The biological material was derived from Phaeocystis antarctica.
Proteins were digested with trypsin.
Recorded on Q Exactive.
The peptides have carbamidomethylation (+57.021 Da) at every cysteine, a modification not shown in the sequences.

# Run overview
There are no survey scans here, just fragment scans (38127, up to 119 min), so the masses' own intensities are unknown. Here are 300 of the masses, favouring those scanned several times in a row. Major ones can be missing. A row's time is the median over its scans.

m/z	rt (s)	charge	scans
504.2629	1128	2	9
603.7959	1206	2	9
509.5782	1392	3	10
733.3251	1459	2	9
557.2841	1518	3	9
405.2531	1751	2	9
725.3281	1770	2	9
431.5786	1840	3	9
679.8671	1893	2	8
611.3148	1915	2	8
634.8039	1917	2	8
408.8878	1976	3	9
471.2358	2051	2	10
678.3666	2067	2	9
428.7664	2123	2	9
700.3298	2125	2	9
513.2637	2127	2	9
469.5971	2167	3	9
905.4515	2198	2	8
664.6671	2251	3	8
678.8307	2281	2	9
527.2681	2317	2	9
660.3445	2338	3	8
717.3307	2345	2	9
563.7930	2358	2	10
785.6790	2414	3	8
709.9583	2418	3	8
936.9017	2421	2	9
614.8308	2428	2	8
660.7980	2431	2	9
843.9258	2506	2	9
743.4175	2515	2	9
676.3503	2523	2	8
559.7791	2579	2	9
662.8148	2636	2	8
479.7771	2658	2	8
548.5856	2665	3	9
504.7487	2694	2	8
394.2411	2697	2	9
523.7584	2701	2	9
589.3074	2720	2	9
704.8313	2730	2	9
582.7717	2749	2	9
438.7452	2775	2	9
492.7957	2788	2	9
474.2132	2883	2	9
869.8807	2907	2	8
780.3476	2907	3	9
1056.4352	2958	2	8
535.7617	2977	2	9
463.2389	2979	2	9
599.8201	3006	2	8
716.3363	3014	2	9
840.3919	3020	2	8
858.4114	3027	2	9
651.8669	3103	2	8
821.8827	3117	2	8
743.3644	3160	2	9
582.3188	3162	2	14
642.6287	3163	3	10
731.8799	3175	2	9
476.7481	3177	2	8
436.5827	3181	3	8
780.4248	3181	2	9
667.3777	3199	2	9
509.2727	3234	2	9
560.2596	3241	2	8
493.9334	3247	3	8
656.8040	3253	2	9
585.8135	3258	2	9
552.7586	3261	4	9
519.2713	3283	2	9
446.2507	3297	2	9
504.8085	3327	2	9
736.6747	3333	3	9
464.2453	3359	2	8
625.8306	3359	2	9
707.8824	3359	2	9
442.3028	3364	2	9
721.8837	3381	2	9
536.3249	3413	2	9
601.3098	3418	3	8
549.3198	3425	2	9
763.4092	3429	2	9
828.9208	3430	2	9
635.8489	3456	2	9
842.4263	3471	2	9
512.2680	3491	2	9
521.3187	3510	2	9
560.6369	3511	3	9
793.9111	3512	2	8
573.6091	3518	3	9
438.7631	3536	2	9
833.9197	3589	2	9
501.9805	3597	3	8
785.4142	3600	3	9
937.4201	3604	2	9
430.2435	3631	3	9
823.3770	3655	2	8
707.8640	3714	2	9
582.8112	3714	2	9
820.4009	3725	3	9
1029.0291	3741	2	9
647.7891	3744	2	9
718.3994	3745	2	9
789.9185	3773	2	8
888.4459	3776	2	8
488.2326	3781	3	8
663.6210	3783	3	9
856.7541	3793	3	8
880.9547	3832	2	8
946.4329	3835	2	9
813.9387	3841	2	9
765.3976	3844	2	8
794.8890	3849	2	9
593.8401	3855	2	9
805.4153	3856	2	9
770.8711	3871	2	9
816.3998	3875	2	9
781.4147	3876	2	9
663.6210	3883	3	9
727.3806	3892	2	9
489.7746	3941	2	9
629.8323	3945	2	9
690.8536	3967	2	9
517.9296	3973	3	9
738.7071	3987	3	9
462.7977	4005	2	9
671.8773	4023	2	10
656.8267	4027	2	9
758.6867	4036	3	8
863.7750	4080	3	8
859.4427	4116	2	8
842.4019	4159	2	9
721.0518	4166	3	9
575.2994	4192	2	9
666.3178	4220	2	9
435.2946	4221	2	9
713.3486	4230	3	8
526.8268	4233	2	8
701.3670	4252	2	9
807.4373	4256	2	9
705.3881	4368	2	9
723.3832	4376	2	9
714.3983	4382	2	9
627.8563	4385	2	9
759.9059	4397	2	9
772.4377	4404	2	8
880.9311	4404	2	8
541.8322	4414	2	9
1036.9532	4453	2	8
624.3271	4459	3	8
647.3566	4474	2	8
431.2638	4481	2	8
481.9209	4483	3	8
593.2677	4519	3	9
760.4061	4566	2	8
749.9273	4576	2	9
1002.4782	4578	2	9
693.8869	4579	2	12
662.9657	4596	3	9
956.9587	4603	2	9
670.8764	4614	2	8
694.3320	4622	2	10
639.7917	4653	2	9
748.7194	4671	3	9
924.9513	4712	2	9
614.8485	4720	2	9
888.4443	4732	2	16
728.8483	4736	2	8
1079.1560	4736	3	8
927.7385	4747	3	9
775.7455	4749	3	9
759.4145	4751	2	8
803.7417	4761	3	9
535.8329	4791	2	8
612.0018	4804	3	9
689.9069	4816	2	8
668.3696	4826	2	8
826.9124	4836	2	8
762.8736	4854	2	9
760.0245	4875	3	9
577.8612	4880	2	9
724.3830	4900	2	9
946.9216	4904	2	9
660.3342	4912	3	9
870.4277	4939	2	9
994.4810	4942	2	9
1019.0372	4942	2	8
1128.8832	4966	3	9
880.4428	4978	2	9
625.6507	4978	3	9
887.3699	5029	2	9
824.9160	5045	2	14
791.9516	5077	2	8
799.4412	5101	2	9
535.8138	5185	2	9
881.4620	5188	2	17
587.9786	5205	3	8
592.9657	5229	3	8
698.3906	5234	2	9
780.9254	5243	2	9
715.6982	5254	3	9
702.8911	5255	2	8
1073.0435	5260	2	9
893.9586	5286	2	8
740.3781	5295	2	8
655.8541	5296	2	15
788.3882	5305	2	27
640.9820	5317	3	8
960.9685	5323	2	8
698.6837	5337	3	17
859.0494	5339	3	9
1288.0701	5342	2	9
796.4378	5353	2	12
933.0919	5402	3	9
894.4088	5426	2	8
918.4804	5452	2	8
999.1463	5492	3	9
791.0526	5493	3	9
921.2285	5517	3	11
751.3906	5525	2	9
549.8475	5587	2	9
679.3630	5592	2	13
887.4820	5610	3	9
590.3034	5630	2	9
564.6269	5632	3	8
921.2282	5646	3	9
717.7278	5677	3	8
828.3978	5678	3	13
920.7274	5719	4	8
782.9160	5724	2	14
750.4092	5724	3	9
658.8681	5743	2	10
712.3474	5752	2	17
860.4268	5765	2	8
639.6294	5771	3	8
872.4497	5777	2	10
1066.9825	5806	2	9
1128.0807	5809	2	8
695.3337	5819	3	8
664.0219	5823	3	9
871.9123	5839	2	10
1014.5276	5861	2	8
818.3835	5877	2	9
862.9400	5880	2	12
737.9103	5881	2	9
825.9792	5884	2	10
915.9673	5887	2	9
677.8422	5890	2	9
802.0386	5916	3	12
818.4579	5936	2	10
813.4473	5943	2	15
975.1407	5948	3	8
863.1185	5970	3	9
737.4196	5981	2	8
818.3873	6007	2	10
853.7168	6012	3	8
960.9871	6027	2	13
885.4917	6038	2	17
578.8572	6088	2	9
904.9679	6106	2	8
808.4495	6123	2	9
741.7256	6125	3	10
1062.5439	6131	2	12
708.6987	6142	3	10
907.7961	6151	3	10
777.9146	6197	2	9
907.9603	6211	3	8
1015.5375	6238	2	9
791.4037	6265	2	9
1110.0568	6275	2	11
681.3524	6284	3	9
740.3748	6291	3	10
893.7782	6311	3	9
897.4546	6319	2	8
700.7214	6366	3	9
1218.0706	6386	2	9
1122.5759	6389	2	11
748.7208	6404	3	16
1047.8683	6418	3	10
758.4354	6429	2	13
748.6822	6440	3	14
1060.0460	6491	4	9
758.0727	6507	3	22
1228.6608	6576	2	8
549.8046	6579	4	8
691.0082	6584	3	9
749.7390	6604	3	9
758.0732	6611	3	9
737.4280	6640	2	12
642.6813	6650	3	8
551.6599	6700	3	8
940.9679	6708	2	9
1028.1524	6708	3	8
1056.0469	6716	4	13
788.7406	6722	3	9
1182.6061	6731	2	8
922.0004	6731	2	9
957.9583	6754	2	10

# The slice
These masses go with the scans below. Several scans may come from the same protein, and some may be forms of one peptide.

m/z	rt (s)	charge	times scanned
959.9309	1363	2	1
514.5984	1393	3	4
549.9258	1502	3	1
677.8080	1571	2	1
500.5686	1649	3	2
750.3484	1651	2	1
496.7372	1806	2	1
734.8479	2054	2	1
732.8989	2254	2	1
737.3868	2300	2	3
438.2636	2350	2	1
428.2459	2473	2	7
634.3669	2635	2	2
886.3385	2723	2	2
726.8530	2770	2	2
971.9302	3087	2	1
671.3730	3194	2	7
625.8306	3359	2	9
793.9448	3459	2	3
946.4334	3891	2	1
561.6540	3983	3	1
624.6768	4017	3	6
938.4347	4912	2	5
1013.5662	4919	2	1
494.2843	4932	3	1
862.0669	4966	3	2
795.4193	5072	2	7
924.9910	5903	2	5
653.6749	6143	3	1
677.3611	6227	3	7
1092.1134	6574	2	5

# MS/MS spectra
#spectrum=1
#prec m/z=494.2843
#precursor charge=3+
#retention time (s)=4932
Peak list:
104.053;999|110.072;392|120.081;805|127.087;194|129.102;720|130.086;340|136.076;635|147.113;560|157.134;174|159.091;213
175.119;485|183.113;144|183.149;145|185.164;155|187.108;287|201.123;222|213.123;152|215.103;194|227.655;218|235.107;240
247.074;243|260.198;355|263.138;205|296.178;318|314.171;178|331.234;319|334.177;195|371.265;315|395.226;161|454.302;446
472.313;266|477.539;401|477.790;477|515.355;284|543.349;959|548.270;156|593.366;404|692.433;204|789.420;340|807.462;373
Ranked matches:
#1 K[+42.0470]TVTAMDVVYALK, more likely than not, 80%
Fragment matches: {"imm(M)": 104.053, "y1-H2O": 129.102, "y1-NH3": 130.086, "imm(Y)": 136.076, "y1": 147.113, "int(TV-H2O)": 183.113, "int(DV-CO)": 187.108, "int(TV)": 201.123, "int(DV)": 215.103, "b4-H2O++": 227.655, "int(YA)": 235.107, "int(MD)": 247.074, "y2": 260.198, "int(VY)": 263.138, "int(DVV)": 314.171, "y3": 331.234, "int(VYA)": 334.177, "b3": 371.265, "y7-H2O++": 395.226, "b4-H2O": 454.302, "b4": 472.313, "a5": 515.355, "b5": 543.349, "y5": 593.366, "y6": 692.433, "b7": 789.420, "y7": 807.462}

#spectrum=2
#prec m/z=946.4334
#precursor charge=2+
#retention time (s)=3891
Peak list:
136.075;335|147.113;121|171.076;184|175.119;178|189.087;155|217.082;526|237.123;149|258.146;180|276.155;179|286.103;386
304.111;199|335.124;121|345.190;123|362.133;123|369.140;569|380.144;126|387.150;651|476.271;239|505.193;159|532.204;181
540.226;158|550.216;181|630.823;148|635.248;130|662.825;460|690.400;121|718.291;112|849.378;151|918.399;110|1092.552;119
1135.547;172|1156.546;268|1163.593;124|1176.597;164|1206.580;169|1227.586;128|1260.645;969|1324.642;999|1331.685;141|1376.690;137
Ranked matches:
#1 TDSTYPAGFM[+15.9949]DTISIEK, almost certain, 99%
Fragment matches: {"imm(Y)": 136.075, "y1": 147.113, "a2": 189.087, "b2": 217.082, "y2-H2O": 258.146, "y2": 276.155, "b3-H2O": 286.103, "b3": 304.111, "b4-H2O": 387.150, "y4": 476.271, "b5-H2O": 550.216, "y12-CH4SO++": 630.823, "int(PAGFM[+15.9949]D)": 635.248, "y12++": 662.825, "y6": 690.400, "y10-CH4SO": 1092.552, "y10": 1156.546, "y11-CH4SO": 1163.593, "y11": 1227.586, "y12-CH4SO": 1260.645, "y12": 1324.642}

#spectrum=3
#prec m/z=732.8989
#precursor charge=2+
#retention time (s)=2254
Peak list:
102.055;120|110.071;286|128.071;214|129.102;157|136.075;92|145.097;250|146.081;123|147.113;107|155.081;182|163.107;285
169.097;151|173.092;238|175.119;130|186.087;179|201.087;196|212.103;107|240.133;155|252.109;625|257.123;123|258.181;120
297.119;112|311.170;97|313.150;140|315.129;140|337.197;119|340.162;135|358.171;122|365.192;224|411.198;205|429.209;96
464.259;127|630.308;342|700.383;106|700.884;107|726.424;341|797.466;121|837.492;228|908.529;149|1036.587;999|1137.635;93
Ranked matches:
#1 GGAAATPAAAPGGVLGAR, highly likely, 90%
Fragment matches: {"y1": 175.119, "b3": 186.087, "int(PGG)": 212.103, "int(PAA)": 240.133, "b4": 257.123, "int(PAAA)": 311.170, "b6-H2O": 411.198, "b6": 429.209, "y8": 726.424, "y9": 797.466, "y12": 1036.587, "y13": 1137.635}

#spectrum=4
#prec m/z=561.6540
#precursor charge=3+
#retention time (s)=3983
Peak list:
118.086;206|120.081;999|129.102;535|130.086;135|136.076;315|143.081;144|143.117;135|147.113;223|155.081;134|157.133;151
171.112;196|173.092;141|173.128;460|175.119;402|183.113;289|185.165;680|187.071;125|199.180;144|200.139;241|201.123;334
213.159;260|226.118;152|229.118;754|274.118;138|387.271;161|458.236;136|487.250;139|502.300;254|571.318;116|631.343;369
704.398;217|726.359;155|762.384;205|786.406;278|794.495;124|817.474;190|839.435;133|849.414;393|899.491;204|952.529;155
Ranked matches:
#1 LVATATNLISQLHSSK, highly likely, 90%
Fragment matches: {"y1-H2O": 129.102, "y1-NH3": 130.086, "y1": 147.113, "a2": 185.165, "b2": 213.159, "y4": 458.236, "y5": 571.318, "y7": 786.406, "y8": 899.491}

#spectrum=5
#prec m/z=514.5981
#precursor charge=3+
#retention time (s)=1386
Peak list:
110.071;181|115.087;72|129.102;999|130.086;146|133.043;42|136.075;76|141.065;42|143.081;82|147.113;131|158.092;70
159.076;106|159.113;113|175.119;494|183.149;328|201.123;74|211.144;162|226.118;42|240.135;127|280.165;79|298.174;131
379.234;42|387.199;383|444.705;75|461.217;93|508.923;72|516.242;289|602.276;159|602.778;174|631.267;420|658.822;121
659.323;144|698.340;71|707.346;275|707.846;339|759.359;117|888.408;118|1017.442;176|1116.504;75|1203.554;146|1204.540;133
Ranked matches:
#1 KPLSVEEKDEPDR, almost certain, 99%
Fragment matches: {"y1-NH3": 158.092, "y1": 175.119, "int(PL-CO)": 183.149, "int(LS)": 201.123, "int(PL)": 211.144, "int(PLS-H2O)": 280.165, "int(PLS)": 298.174, "y3": 387.199, "y7++": 444.705, "parent-NH3+++": 508.923, "y4": 516.242, "y10++": 602.276, "y10++ iso1": 602.778, "y5": 631.267, "y11++": 658.822, "y11++ iso1": 659.323, "y12-H2O++": 698.340, "y12++": 707.346, "y12++ iso1": 707.846, "y6": 759.359, "y7": 888.408, "y8": 1017.442, "y9": 1116.504, "y10": 1203.554}

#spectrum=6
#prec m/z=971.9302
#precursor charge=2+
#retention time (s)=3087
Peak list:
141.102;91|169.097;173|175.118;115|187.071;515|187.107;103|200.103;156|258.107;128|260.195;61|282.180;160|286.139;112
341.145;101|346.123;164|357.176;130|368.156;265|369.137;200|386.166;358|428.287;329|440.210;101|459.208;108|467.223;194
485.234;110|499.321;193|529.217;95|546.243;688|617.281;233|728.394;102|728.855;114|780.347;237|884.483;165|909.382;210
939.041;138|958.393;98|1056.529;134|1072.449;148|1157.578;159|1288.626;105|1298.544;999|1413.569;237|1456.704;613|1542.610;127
Ranked matches:
#1 VSLTEDPEYEYAPCNR, almost certain, 99%
Fragment matches: {"b2-H2O": 169.097, "y1": 175.118, "b2": 187.107, "b3-H2O": 282.180, "int(TED)": 346.123, "int(LTED)": 459.208, "y4-NH3": 529.217, "y4": 546.243, "y5": 617.281, "y6": 780.347, "y7": 909.382, "y8": 1072.449, "y10": 1298.544, "y11": 1413.569, "y12": 1542.610}

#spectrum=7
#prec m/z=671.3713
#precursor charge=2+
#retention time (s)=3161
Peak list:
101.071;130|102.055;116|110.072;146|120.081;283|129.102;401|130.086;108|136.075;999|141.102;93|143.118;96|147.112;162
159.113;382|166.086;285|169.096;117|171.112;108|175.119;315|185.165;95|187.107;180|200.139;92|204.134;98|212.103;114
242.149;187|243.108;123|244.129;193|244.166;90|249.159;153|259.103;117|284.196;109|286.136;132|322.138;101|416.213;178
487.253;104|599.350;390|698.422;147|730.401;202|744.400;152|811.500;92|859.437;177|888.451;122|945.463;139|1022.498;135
Ranked matches:
#1 LGILGNTSVAPDGK, almost certain, 99%
Fragment matches: {"y1-H2O": 129.102, "y1-NH3": 130.086, "a2": 143.118, "y1": 147.112, "b2": 171.112, "y2-NH3": 187.107, "y2": 204.134, "b3": 284.196, "y4": 416.213, "y5": 487.253, "y10": 945.463}

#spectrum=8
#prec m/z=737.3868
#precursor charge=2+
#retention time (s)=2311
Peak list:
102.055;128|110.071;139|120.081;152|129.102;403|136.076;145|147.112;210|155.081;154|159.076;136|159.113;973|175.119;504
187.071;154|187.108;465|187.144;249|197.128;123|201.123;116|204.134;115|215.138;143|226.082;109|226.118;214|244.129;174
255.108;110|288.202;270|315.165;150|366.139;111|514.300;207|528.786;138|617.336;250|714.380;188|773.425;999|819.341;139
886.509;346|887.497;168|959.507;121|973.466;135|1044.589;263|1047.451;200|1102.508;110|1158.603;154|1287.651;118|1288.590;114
Ranked matches:
#1 SVENGTIGVNSIQR, almost certain, 99%
Fragment matches: {"imm(E)": 102.055, "int(GT)": 159.076, "a2": 159.113, "y1": 175.119, "b2": 187.108, "int(TI-CO)": 187.144, "int(TI-H2O)": 197.128, "int(SI)": 201.123, "int(TI)": 215.138, "int(NSI)": 315.165, "y5": 617.336, "y7": 773.425, "y8": 886.509, "y10": 1044.589, "y12": 1287.651}
Likely interfering peptide: SVGEECVAEPELR, charge 2, m/z 737.84; its peaks: b3 244.129, y2 288.202, y4 514.300, y6 714.380, y11 1288.590

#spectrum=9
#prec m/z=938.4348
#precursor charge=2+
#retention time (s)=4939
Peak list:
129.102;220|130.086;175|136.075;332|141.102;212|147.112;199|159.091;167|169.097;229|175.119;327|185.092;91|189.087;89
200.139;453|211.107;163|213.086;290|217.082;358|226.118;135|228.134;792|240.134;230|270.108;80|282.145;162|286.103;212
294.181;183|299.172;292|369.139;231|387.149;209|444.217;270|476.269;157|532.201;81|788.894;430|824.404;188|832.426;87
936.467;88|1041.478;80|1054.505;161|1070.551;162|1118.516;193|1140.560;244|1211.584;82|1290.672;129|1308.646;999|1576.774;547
Relative to scan 2, this peptide measures about 16.00 Da lighter. Shared peaks include scan 2's b2, y1 and y4. Shifted by that mass: scan 2's y10 to 1140.560, y11 to 1211.584, y12 to 1308.646.
Ranked matches:
#1 TDSTYPAGFMDTISIEK, highly likely, 90%
Fragment matches: {"y1-H2O": 129.102, "y1-NH3": 130.086, "imm(Y)": 136.075, "y1": 147.112, "a2": 189.087, "b2": 217.082, "int(PAG)": 226.118, "b3-H2O": 286.103, "b4-H2O": 387.149, "y4": 476.269, "y8": 936.467, "y10": 1140.560, "y11": 1211.584, "y12": 1308.646}

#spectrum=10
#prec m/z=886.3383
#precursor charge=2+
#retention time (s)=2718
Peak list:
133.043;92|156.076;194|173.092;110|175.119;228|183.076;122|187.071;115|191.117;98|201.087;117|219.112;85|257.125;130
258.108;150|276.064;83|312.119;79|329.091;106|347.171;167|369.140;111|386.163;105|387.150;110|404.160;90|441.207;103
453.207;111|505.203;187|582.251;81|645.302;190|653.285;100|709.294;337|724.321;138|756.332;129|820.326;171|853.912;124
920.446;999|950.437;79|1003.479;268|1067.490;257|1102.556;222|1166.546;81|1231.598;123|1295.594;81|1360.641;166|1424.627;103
Ranked matches: not identified

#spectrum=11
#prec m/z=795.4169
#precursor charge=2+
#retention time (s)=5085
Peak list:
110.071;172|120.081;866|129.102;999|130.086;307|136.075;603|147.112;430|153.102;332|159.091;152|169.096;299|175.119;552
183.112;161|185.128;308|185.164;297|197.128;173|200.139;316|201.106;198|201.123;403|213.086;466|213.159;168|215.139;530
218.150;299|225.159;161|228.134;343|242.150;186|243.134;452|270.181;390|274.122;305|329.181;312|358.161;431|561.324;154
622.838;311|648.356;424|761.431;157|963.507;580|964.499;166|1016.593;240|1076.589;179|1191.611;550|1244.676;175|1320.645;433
Ranked matches:
#1 GVIEDLSDISTIEAK, almost certain, 99%
Fragment matches: {"a2": 129.102, "y1-NH3": 130.086, "y1": 147.112, "int(VI-CO)": 185.164, "int(TI-H2O)": 197.128, "y2-H2O": 200.139, "y2-NH3": 201.123, "int(VI)": 213.159, "int(TI)": 215.139, "y2": 218.150, "int(IE)": 243.134, "b3": 270.181, "y3-H2O": 329.181, "int(IED)": 358.161, "y5": 561.324, "y6": 648.356, "y7": 761.431, "y9": 963.507, "y10": 1076.589, "y11": 1191.611, "y12": 1320.645}

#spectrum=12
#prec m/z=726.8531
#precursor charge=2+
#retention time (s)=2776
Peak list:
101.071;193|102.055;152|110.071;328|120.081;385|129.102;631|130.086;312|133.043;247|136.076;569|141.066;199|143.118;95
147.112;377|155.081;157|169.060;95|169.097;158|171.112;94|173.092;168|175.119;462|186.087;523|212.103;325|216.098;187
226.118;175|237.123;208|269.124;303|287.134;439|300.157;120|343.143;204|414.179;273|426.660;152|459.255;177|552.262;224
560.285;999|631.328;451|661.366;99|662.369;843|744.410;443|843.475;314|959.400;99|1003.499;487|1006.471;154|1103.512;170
Ranked matches:
#1 ANTYCVIAPNMAK, almost certain, 99%
Fragment matches: {"y1-H2O": 129.102, "y1-NH3": 130.086, "imm(C(cam))": 133.043, "imm(Y)": 136.076, "y1": 147.112, "b2-NH3": 169.060, "int(AP)": 169.097, "b2": 186.087, "int(PN)": 212.103, "int(NT)": 216.098, "b3-H2O": 269.124, "b3": 287.134, "int(PNM)": 343.143, "int(APNM)": 414.179, "y5": 560.285, "y6": 631.328, "y7": 744.410, "y8": 843.475, "y9": 1003.499}

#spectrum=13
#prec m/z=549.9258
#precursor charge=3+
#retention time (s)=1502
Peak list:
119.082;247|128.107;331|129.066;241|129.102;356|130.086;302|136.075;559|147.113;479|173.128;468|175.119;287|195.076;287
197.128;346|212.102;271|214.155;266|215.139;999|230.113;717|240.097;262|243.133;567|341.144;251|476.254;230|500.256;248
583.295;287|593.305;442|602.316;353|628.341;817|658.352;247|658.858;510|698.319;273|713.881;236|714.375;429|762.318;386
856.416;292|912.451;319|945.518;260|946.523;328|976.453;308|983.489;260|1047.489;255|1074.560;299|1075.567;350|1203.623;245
Ranked matches:
#1 LEETQATLDM[+15.9949]SHTR, highly likely, 90%
Fragment matches: {"y1": 175.119, "a2": 215.139, "b2": 243.133, "y4": 500.256, "y5-CH4SO": 583.295, "y6-CH4SO": 698.319, "y6": 762.318, "y8-CH4SO": 912.451, "y8": 976.453, "y9-CH4SO": 983.489, "y9": 1047.489}

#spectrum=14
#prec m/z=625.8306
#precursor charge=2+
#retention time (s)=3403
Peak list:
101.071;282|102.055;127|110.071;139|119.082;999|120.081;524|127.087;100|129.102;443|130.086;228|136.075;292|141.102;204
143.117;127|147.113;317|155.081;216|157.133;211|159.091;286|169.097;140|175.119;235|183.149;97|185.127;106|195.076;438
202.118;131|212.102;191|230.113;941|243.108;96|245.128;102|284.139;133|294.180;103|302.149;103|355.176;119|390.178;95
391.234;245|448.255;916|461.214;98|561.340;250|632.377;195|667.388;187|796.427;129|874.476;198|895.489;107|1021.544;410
Ranked matches: no reliable match

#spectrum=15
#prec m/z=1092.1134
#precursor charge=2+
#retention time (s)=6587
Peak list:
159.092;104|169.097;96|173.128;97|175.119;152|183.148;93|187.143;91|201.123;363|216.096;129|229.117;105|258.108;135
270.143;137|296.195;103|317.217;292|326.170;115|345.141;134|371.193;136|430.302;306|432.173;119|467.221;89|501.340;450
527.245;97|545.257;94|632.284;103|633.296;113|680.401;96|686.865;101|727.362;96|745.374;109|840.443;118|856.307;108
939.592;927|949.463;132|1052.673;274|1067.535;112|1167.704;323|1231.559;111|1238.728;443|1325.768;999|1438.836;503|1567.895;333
Ranked matches:
#1 ISLSSQELSADLPDLLALGIK, almost certain, 99%
Fragment matches: {"a2": 173.128, "b2": 201.123, "int(SQ)": 216.096, "int(DL)": 229.117, "int(QE)": 258.108, "b3-H2O": 296.195, "y3": 317.217, "int(DLP)": 326.170, "int(SQE)": 345.141, "int(QEL)": 371.193, "y4": 430.302, "int(SSQE)": 432.173, "y5": 501.340, "b7-H2O": 727.362, "b7": 745.374, "b8-H2O": 840.443, "y9": 939.592, "y10": 1052.673, "y11": 1167.704, "y12": 1238.728, "y13": 1325.768, "y14": 1438.836, "y15": 1567.895}

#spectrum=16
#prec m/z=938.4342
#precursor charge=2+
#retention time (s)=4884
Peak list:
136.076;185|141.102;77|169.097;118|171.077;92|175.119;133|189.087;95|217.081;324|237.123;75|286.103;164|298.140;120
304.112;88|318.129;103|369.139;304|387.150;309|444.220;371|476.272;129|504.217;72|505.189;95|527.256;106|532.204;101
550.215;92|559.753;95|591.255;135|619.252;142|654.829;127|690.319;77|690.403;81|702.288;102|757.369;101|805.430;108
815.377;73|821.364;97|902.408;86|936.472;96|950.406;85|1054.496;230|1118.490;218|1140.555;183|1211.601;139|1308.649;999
The same precursor as scan 9. The peaks in common include that scan's b2, y4, y8, y10, y11 and y12.
Ranked matches:
#1 TDSTYPAGFMDTISIEK, almost certain, 99%
Fragment matches: {"imm(Y)": 136.076, "int(PA-CO)": 141.102, "int(PA)": 169.097, "a2": 189.087, "b2": 217.081, "b3-H2O": 286.103, "b3": 304.112, "b4-H2O": 387.150, "y4": 476.272, "b5-H2O": 550.215, "int(PAGFMD)": 619.252, "y12++": 654.829, "y6": 690.403, "y7": 805.430, "y8": 936.472, "y10": 1140.555, "y11": 1211.601, "y12": 1308.649}

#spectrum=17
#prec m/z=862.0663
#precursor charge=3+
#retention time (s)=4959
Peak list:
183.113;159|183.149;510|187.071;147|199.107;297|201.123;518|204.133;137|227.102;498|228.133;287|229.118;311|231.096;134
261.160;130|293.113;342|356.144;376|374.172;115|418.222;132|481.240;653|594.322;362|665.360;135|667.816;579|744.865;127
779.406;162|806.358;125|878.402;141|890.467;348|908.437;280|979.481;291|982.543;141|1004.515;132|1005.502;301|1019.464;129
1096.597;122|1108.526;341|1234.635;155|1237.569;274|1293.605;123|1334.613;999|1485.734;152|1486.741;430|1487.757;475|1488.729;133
Ranked matches:
#1 EVYEGEVTELTPEEAENALGGYGK, almost certain, 99%
Fragment matches: {"int(EG)": 187.071, "int(TP)": 199.107, "a2": 201.123, "y2": 204.133, "int(PE)": 227.102, "int(LGG)": 228.133, "b2": 229.118, "int(TE)": 231.096, "int(YE)": 293.113, "int(PEE)": 356.144, "b3-H2O": 374.172, "y5": 481.240, "y6": 594.322, "y7": 665.360, "y13++": 667.816, "y8": 779.406, "b7": 806.358, "y9": 908.437, "y10": 979.481, "y11": 1108.526, "y12": 1237.569, "y13": 1334.613}

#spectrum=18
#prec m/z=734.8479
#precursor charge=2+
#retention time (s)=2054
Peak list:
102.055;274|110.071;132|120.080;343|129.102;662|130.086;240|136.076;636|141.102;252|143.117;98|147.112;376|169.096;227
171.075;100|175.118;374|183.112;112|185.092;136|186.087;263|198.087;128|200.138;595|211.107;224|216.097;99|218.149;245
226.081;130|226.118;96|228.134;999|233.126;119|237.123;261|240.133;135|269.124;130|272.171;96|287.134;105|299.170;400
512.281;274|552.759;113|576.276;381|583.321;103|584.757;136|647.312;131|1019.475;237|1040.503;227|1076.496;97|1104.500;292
Compared with scan 12, this peptide measures about 15.99 Da heavier. Shared peaks include that scan's b2, b3 and y1. Shifted by that mass: scan 12's y5 to 576.276, y6 to 647.312.
Ranked matches:
#1 ANTYCVIAPNM[+15.9949]AK, almost certain, 99%
Fragment matches: {"y1-H2O": 129.102, "y1-NH3": 130.086, "imm(Y)": 136.076, "y1": 147.112, "b2": 186.087, "y2-H2O": 200.138, "y2": 218.149, "b3-H2O": 269.124, "b3": 287.134, "y5-CH4SO": 512.281, "y5": 576.276, "y6-CH4SO": 583.321, "y6": 647.312, "b10": 1104.500}

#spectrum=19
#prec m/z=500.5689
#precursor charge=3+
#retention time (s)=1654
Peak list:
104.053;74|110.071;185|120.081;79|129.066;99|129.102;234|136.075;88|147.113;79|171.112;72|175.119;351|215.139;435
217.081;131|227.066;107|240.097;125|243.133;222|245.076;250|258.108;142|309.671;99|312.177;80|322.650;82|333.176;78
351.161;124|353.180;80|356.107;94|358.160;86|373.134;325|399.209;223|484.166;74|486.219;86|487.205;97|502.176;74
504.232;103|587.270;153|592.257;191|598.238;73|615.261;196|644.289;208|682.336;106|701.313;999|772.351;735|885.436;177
Ranked matches:
#1 IEDEQLAGGGMSHR, almost certain, 99%
Fragment matches: {"imm(M)": 104.053, "imm(H)": 110.071, "int(AG)": 129.066, "y1": 175.119, "a2": 215.139, "int(ED-CO)": 217.081, "int(ED-H2O)": 227.066, "int(EQ-H2O)": 240.097, "b2": 243.133, "int(ED)": 245.076, "int(EQ)": 258.108, "y2": 312.177, "y6++": 322.650, "y7++": 351.161, "b3": 358.160, "int(DEQ)": 373.134, "y3": 399.209, "int(DEQL)": 486.219, "b4": 487.205, "int(EDEQ)": 502.176, "y5": 587.270, "b5-NH3": 598.238, "b5": 615.261, "y6": 644.289, "y7": 701.313, "y8": 772.351, "y9": 885.436}

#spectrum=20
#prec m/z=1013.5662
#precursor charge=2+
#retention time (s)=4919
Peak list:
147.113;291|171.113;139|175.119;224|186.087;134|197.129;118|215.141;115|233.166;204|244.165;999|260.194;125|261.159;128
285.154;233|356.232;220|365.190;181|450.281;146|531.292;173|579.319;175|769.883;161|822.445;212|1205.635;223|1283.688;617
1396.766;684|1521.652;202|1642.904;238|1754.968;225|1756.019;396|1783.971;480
Ranked matches:
#1 LGNVFVIGQGNRPMVSLPK, highly likely, 90%
Fragment matches: {"y1": 147.113, "b2": 171.113, "int(GQ)": 186.087, "y2": 244.165, "b3": 285.154, "b5": 531.292, "y12": 1283.688, "y13": 1396.766, "y15": 1642.904}

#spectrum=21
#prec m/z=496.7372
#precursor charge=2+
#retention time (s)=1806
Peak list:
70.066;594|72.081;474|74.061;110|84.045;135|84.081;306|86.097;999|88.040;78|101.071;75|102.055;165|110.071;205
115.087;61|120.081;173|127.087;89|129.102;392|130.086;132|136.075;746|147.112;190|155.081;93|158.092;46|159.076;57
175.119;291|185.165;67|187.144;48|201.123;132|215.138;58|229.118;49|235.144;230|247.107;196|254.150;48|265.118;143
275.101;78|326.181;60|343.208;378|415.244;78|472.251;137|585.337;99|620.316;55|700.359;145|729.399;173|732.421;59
Ranked matches:
#1 EYDLEPAR, almost certain, 99%
Fragment matches: {"imm(P)": 70.066, "imm(E-H2O)": 84.045, "imm(L/I)": 86.097, "imm(D)": 88.040, "a1": 102.055, "imm(Y)": 136.075, "y1-NH3": 158.092, "y1": 175.119, "int(DL-CO)": 201.123, "int(DL)": 229.118, "a2": 265.118, "b2-H2O": 275.101, "y3-NH3": 326.181, "y3": 343.208, "y4": 472.251, "y5": 585.337, "y6": 700.359}

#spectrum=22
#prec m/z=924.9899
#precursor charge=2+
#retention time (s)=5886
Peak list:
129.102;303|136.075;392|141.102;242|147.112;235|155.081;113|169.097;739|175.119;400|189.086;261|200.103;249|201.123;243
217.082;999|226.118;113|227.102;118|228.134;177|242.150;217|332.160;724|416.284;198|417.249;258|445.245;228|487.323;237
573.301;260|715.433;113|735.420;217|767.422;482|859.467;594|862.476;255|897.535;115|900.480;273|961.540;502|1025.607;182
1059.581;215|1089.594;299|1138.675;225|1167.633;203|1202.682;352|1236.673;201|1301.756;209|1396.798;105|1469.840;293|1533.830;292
Ranked matches:
#1 SEVPAYLQVM[+15.9949]DIAGLVK, almost certain, 99%
Fragment matches: {"y1-H2O": 129.102, "imm(Y)": 136.075, "y1": 147.112, "a2": 189.086, "b2": 217.082, "int(IAG)": 242.150, "int(PAY)": 332.160, "y4": 416.284, "int(PAYL)": 445.245, "y5": 487.323, "int(PAYLQ)": 573.301, "y7": 715.433, "y14-CH4SO++": 735.420, "y14++": 767.422, "y8": 862.476, "y9-CH4SO": 897.535, "y9": 961.540, "y10": 1089.594, "y11-CH4SO": 1138.675, "y11": 1202.682, "y14-CH4SO": 1469.840, "y14": 1533.830}

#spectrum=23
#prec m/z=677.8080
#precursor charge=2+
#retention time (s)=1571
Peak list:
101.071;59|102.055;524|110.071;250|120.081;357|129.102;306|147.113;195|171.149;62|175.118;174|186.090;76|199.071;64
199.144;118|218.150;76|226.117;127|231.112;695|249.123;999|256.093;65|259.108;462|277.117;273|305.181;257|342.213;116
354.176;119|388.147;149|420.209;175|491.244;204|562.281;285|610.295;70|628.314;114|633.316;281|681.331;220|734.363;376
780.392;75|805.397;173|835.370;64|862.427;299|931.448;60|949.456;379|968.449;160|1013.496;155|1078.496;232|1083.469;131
Ranked matches:
#1 EFESGATAAADSAK, almost certain, 99%
Fragment matches: {"a1": 102.055, "imm(F)": 120.081, "y1-H2O": 129.102, "y1": 147.113, "y2": 218.150, "a2": 249.123, "b2-H2O": 259.108, "b2": 277.117, "y3": 305.181, "b3-H2O": 388.147, "y4": 420.209, "y5": 491.244, "y6": 562.281, "y7": 633.316, "y8": 734.363, "y9": 805.397, "y10": 862.427, "y11-H2O": 931.448, "y11": 949.456, "y12": 1078.496}

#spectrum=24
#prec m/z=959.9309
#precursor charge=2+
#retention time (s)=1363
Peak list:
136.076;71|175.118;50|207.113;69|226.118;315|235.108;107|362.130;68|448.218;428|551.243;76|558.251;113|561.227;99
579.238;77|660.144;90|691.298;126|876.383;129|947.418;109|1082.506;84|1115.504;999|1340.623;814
Ranked matches:
#1 YAAGSEPQPAAGQAGDGSER, highly likely, 90%
Fragment matches: {"imm(Y)": 136.076, "y1": 175.118, "a2": 207.113, "int(PQ)": 226.118, "b2": 235.108, "y4": 448.218, "a6": 551.243, "y12++": 558.251, "b6-H2O": 561.227, "b6": 579.238, "y7": 691.298, "y9": 876.383, "y10": 947.418, "b12-H2O": 1082.506, "y12": 1115.504, "y14": 1340.623}

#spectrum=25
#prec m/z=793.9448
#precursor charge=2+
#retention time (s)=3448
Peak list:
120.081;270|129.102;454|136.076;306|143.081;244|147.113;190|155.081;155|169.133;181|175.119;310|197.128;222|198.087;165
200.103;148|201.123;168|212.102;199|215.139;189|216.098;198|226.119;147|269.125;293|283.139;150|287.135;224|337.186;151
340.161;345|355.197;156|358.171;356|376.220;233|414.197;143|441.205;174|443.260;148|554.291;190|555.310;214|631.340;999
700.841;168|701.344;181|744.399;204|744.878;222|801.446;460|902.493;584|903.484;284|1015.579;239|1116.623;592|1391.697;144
Ranked matches:
#1 AAGSAITLTGLPSASAAK, almost certain, 99%
Fragment matches: {"y1-H2O": 129.102, "b2": 143.081, "y1": 147.113, "int(IT-H2O)": 197.128, "int(AGS-H2O)": 198.087, "b3": 200.103, "y2-NH3": 201.123, "int(IT)": 215.139, "int(AGS)": 216.098, "b4-H2O": 269.125, "b4": 287.135, "b5-H2O": 340.161, "int(GLPS)": 355.197, "b5": 358.171, "y4": 376.220, "int(PSASA)": 414.197, "b7-H2O": 554.291, "y7": 631.340, "y9": 801.446, "y10": 902.493, "y11": 1015.579, "y12": 1116.623}

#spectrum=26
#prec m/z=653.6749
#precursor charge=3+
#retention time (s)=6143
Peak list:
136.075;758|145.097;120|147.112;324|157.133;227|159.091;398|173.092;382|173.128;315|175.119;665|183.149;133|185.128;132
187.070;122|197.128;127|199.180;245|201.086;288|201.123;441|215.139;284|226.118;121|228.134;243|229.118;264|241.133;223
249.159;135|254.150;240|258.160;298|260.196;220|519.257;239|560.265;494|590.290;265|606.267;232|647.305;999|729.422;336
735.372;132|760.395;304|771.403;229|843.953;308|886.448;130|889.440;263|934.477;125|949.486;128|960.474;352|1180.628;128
Ranked matches:
#1 TALSSVQQALAELGATNER, almost certain, 99%
Fragment matches: {"a2": 145.097, "b2": 173.092, "y1": 175.119, "y4": 519.257, "y5": 590.290, "y6": 647.305, "y7": 760.395, "y8": 889.440, "y9": 960.474}

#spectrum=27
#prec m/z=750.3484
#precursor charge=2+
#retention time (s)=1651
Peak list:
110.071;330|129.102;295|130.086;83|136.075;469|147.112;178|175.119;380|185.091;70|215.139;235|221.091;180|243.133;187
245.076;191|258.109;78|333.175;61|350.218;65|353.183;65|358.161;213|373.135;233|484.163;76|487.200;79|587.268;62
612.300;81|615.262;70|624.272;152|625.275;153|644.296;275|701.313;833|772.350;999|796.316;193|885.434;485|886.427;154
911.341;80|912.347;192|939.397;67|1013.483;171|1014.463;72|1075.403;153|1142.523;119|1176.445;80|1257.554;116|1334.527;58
The same neutral mass as scan 19, at another charge and at about the same time. Recurring here: that scan's b4, b5, y1, y5, y6, y7, y8 and y9.
Ranked matches:
#1 IEDEQLAGGGMSHR, almost certain, 99%
Fragment matches: {"imm(H)": 110.071, "y1": 175.119, "a2": 215.139, "b2": 243.133, "int(ED)": 245.076, "int(EQ)": 258.109, "b3": 358.161, "int(DEQ)": 373.135, "b4": 487.200, "y5": 587.268, "b5": 615.262, "y6": 644.296, "y7": 701.313, "y8": 772.350, "y9": 885.434, "y10": 1013.483, "y11": 1142.523, "y12": 1257.554}

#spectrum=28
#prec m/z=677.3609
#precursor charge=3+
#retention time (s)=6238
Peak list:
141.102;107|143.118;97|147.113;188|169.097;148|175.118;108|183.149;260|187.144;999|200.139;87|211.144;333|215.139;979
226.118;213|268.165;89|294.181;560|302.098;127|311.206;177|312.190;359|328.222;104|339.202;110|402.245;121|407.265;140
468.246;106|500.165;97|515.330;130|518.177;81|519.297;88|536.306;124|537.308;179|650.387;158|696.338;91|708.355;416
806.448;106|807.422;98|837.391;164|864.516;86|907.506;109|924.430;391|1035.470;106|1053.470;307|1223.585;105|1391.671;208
Ranked matches: no peptide assigned

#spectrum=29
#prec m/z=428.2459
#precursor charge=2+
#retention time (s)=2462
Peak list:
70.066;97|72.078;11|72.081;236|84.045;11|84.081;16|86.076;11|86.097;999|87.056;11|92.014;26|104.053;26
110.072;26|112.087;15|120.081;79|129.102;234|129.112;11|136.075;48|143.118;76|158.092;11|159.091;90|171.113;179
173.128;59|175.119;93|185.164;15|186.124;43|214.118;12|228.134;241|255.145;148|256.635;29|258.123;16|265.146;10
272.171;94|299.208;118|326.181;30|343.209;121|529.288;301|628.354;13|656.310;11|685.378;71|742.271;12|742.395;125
Ranked matches:
#1 LGGVWAPR, almost certain, 99%
Fragment matches: {"imm(P)": 70.066, "imm(V)": 72.081, "imm(L/I)": 86.097, "imm(R-NH3)": 112.087, "imm(R)": 129.112, "a2": 143.118, "y1-NH3": 158.092, "imm(W)": 159.091, "b2": 171.113, "y1": 175.119, "int(GGV)": 214.118, "b3": 228.134, "y2-NH3": 255.145, "y4-NH3++": 256.635, "int(WA)": 258.123, "y4++": 265.146, "y2": 272.171, "y3-NH3": 326.181, "y3": 343.209, "y4": 529.288, "y5": 628.354, "y6": 685.378, "y7": 742.395}

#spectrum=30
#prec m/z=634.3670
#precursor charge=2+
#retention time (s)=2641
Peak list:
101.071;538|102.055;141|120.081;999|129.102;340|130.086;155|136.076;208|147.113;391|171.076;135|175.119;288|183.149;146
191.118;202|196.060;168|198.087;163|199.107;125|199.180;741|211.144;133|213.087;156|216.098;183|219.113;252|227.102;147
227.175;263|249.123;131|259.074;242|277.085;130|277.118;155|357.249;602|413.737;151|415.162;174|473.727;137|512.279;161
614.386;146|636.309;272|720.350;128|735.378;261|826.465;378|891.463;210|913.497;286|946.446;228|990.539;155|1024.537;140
Ranked matches:
#1 LLQSPDGTVPIK, almost certain, 99%
Fragment matches: {"imm(Q)": 101.071, "y1-H2O": 129.102, "y1-NH3": 130.086, "y1": 147.113, "a2": 199.180, "b2": 227.175, "y3": 357.249, "y8++": 413.737, "y10-H2O++": 512.279, "y6": 614.386, "y8": 826.465, "y9": 913.497, "y10-NH3": 1024.537}

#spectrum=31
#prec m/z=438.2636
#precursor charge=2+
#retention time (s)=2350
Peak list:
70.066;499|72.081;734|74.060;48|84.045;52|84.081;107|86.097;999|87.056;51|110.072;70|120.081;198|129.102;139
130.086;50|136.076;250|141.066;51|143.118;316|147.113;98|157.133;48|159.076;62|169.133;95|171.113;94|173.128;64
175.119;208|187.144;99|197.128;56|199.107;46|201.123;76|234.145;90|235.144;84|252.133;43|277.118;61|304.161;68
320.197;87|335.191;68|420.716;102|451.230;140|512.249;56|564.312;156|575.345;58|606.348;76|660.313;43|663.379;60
Ranked matches:
#1 GLVSAITSK, almost certain, 99%
Fragment matches: {"imm(V)": 72.081, "imm(T)": 74.060, "imm(K-NH3)": 84.081, "imm(L/I)": 86.097, "y1-H2O": 129.102, "y1-NH3": 130.086, "int(SA-H2O)": 141.066, "a2": 143.118, "y1": 147.113, "int(SA)": 159.076, "b2": 171.113, "y2": 234.145, "y3": 335.191, "y6": 606.348}

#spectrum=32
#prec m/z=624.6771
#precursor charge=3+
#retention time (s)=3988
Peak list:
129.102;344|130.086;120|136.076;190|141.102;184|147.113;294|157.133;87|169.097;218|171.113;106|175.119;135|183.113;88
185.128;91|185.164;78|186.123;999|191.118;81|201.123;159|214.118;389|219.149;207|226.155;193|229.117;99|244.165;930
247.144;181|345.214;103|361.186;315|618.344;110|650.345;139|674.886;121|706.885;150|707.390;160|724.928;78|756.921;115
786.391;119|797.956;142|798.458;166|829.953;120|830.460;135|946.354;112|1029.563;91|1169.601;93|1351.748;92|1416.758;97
Ranked matches:
#1 NVFVIGQGNRPM[+15.9949]VSLPK, highly likely, 85%
Fragment matches: {"y1-H2O": 129.102, "y1-NH3": 130.086, "y1": 147.113, "int(IG)": 171.113, "int(SL-H2O)": 183.113, "a2": 186.123, "int(SL)": 201.123, "b2": 214.118, "int(VF-CO)": 219.149, "y2-H2O": 226.155, "y2": 244.165, "int(VF)": 247.144, "b3": 361.186, "y12-CH4SO++": 618.344, "y12++": 650.345, "y13-CH4SO++": 674.886, "y13++": 706.885, "y13++ iso1": 707.390, "y15-CH4SO++": 797.956, "y15-CH4SO++ iso1": 798.458, "y15++": 829.953, "y15++ iso1": 830.460}

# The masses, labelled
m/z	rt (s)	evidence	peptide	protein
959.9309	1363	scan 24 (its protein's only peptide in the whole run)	YAAGSEPQPAAGQAGDGSER	Uncharacterized protein (A0A7S0DVW7) (rests on one peptide)
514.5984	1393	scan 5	KPLSVEEKDEPDR	Histidinol-phosphatase (A0A7S0E9V4)
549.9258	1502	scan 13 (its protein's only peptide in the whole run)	LEETQATLDM[+15.9949]SHTR	Suppressor of forked domain-containing protein (A0A7S0F1Q0) (rests on one peptide)
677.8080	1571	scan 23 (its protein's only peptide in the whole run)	EFESGATAAADSAK	Uncharacterized protein (A0A7S0HBQ2) (rests on one peptide)
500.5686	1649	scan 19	IEDEQLAGGGMSHR	4-hydroxy-tetrahydrodipicolinate reductase (A0A7S0ER89)
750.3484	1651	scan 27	IEDEQLAGGGMSHR	4-hydroxy-tetrahydrodipicolinate reductase (A0A7S0ER89)
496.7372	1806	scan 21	EYDLEPAR	Orn/DAP/Arg decarboxylase 2 N-terminal domain-containing protein (A0A7S0HMQ3)
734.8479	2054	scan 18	ANTYCVIAPNM[+15.9949]AK	4-hydroxy-tetrahydrodipicolinate reductase (A0A7S0ER89)
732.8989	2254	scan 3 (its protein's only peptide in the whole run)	GGAAATPAAAPGGVLGAR	Sec16 Sec23-binding domain-containing protein (A0A7S0F0U7) (rests on one peptide)
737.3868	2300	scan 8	SVENGTIGVNSIQR	Vesicle-fusing ATPase (A0A7S0EUH4)
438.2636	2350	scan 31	GLVSAITSK	aspartate kinase (A0A7S0EUU4)
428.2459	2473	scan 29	LGGVWAPR	40S ribosomal protein S4 (A0A7S0F2Y9)
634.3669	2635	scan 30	LLQSPDGTVPIK	Uncharacterized protein (A0A7S0HNP2)
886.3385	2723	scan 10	unlabelled	-
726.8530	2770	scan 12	ANTYCVIAPNMAK	4-hydroxy-tetrahydrodipicolinate reductase (A0A7S0ER89)
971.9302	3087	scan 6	VSLTEDPEYEYAPCNR	Uncharacterized protein (A0A7S0HNP2)
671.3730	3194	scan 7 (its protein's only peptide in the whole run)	LGILGNTSVAPDGK	RRM domain-containing protein (A0A7S0HIV9) (rests on one peptide)
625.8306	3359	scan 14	unlabelled	-
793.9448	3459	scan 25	AAGSAITLTGLPSASAAK	Vesicle-fusing ATPase (A0A7S0EUH4)
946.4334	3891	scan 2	TDSTYPAGFM[+15.9949]DTISIEK	40S ribosomal protein S4 (A0A7S0F2Y9)
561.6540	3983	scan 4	LVATATNLISQLHSSK	Vesicle-fusing ATPase (A0A7S0EUH4)
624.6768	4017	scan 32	NVFVIGQGNRPM[+15.9949]VSLPK	40S ribosomal protein S4 (A0A7S0F2Y9)
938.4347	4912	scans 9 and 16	TDSTYPAGFMDTISIEK	40S ribosomal protein S4 (A0A7S0F2Y9)
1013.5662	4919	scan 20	LGNVFVIGQGNRPMVSLPK	40S ribosomal protein S4 (A0A7S0F2Y9)
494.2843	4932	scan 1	K[+42.0470]TVTAMDVVYALK (uncertain)	Histone H4 (A0A7S0NAG5), if the peptide is right
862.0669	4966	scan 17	EVYEGEVTELTPEEAENALGGYGK	Vesicle-fusing ATPase (A0A7S0EUH4)
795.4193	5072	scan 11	GVIEDLSDISTIEAK	aspartate kinase (A0A7S0EUU4)
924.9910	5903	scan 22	SEVPAYLQVM[+15.9949]DIAGLVK	Obg-like ATPase 1 (A0A7S0HH91)
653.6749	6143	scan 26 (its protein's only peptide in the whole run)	TALSSVQQALAELGATNER	Ribosome maturation protein SDO1/SBDS central domain-containing protein (A0A7S0F570) (rests on one peptide)
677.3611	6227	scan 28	unlabelled	-
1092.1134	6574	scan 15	ISLSSQELSADLPDLLALGIK	Orn/DAP/Arg decarboxylase 2 N-terminal domain-containing protein (A0A7S0HMQ3)

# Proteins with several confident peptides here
- Scans 2, 9, 16, 20, 29 and 32: 4 peptides of 40S ribosomal protein S4 (PANT1444_LOCUS15742, A0A7S0F2Y9). These scans cover residues 33-40, 88-104 and 232-250 of its 269 residues.
- Scans 4, 8, 17 and 25: 4 peptides of Vesicle-fusing ATPase (PANT1444_LOCUS12954, A0A7S0EUH4). These scans cover residues 62-75, 187-204, 513-528 and 598-621 of its 772 residues.
- Scans 6 and 30: 2 peptides of Uncharacterized protein (PANT1444_LOCUS14347, A0A7S0HNP2). These scans cover residues 8-23 and 115-126 of its 159 residues.
- Scans 11 and 31: 2 peptides of aspartate kinase (PANT1444_LOCUS13480, A0A7S0EUU4). These scans cover residues 96-104 and 182-196 of its 289 residues.
- Scans 12, 18, 19 and 27: 2 peptides of 4-hydroxy-tetrahydrodipicolinate reductase (PANT1444_LOCUS11339, A0A7S0ER89). These scans cover residues 147-159 and 226-239 of its 315 residues.
- Scans 15 and 21: 2 peptides of Orn/DAP/Arg decarboxylase 2 N-terminal domain-containing protein (PANT1444_LOCUS11595, A0A7S0HMQ3). These scans cover residues 125-145 and 210-217 of its 235 residues.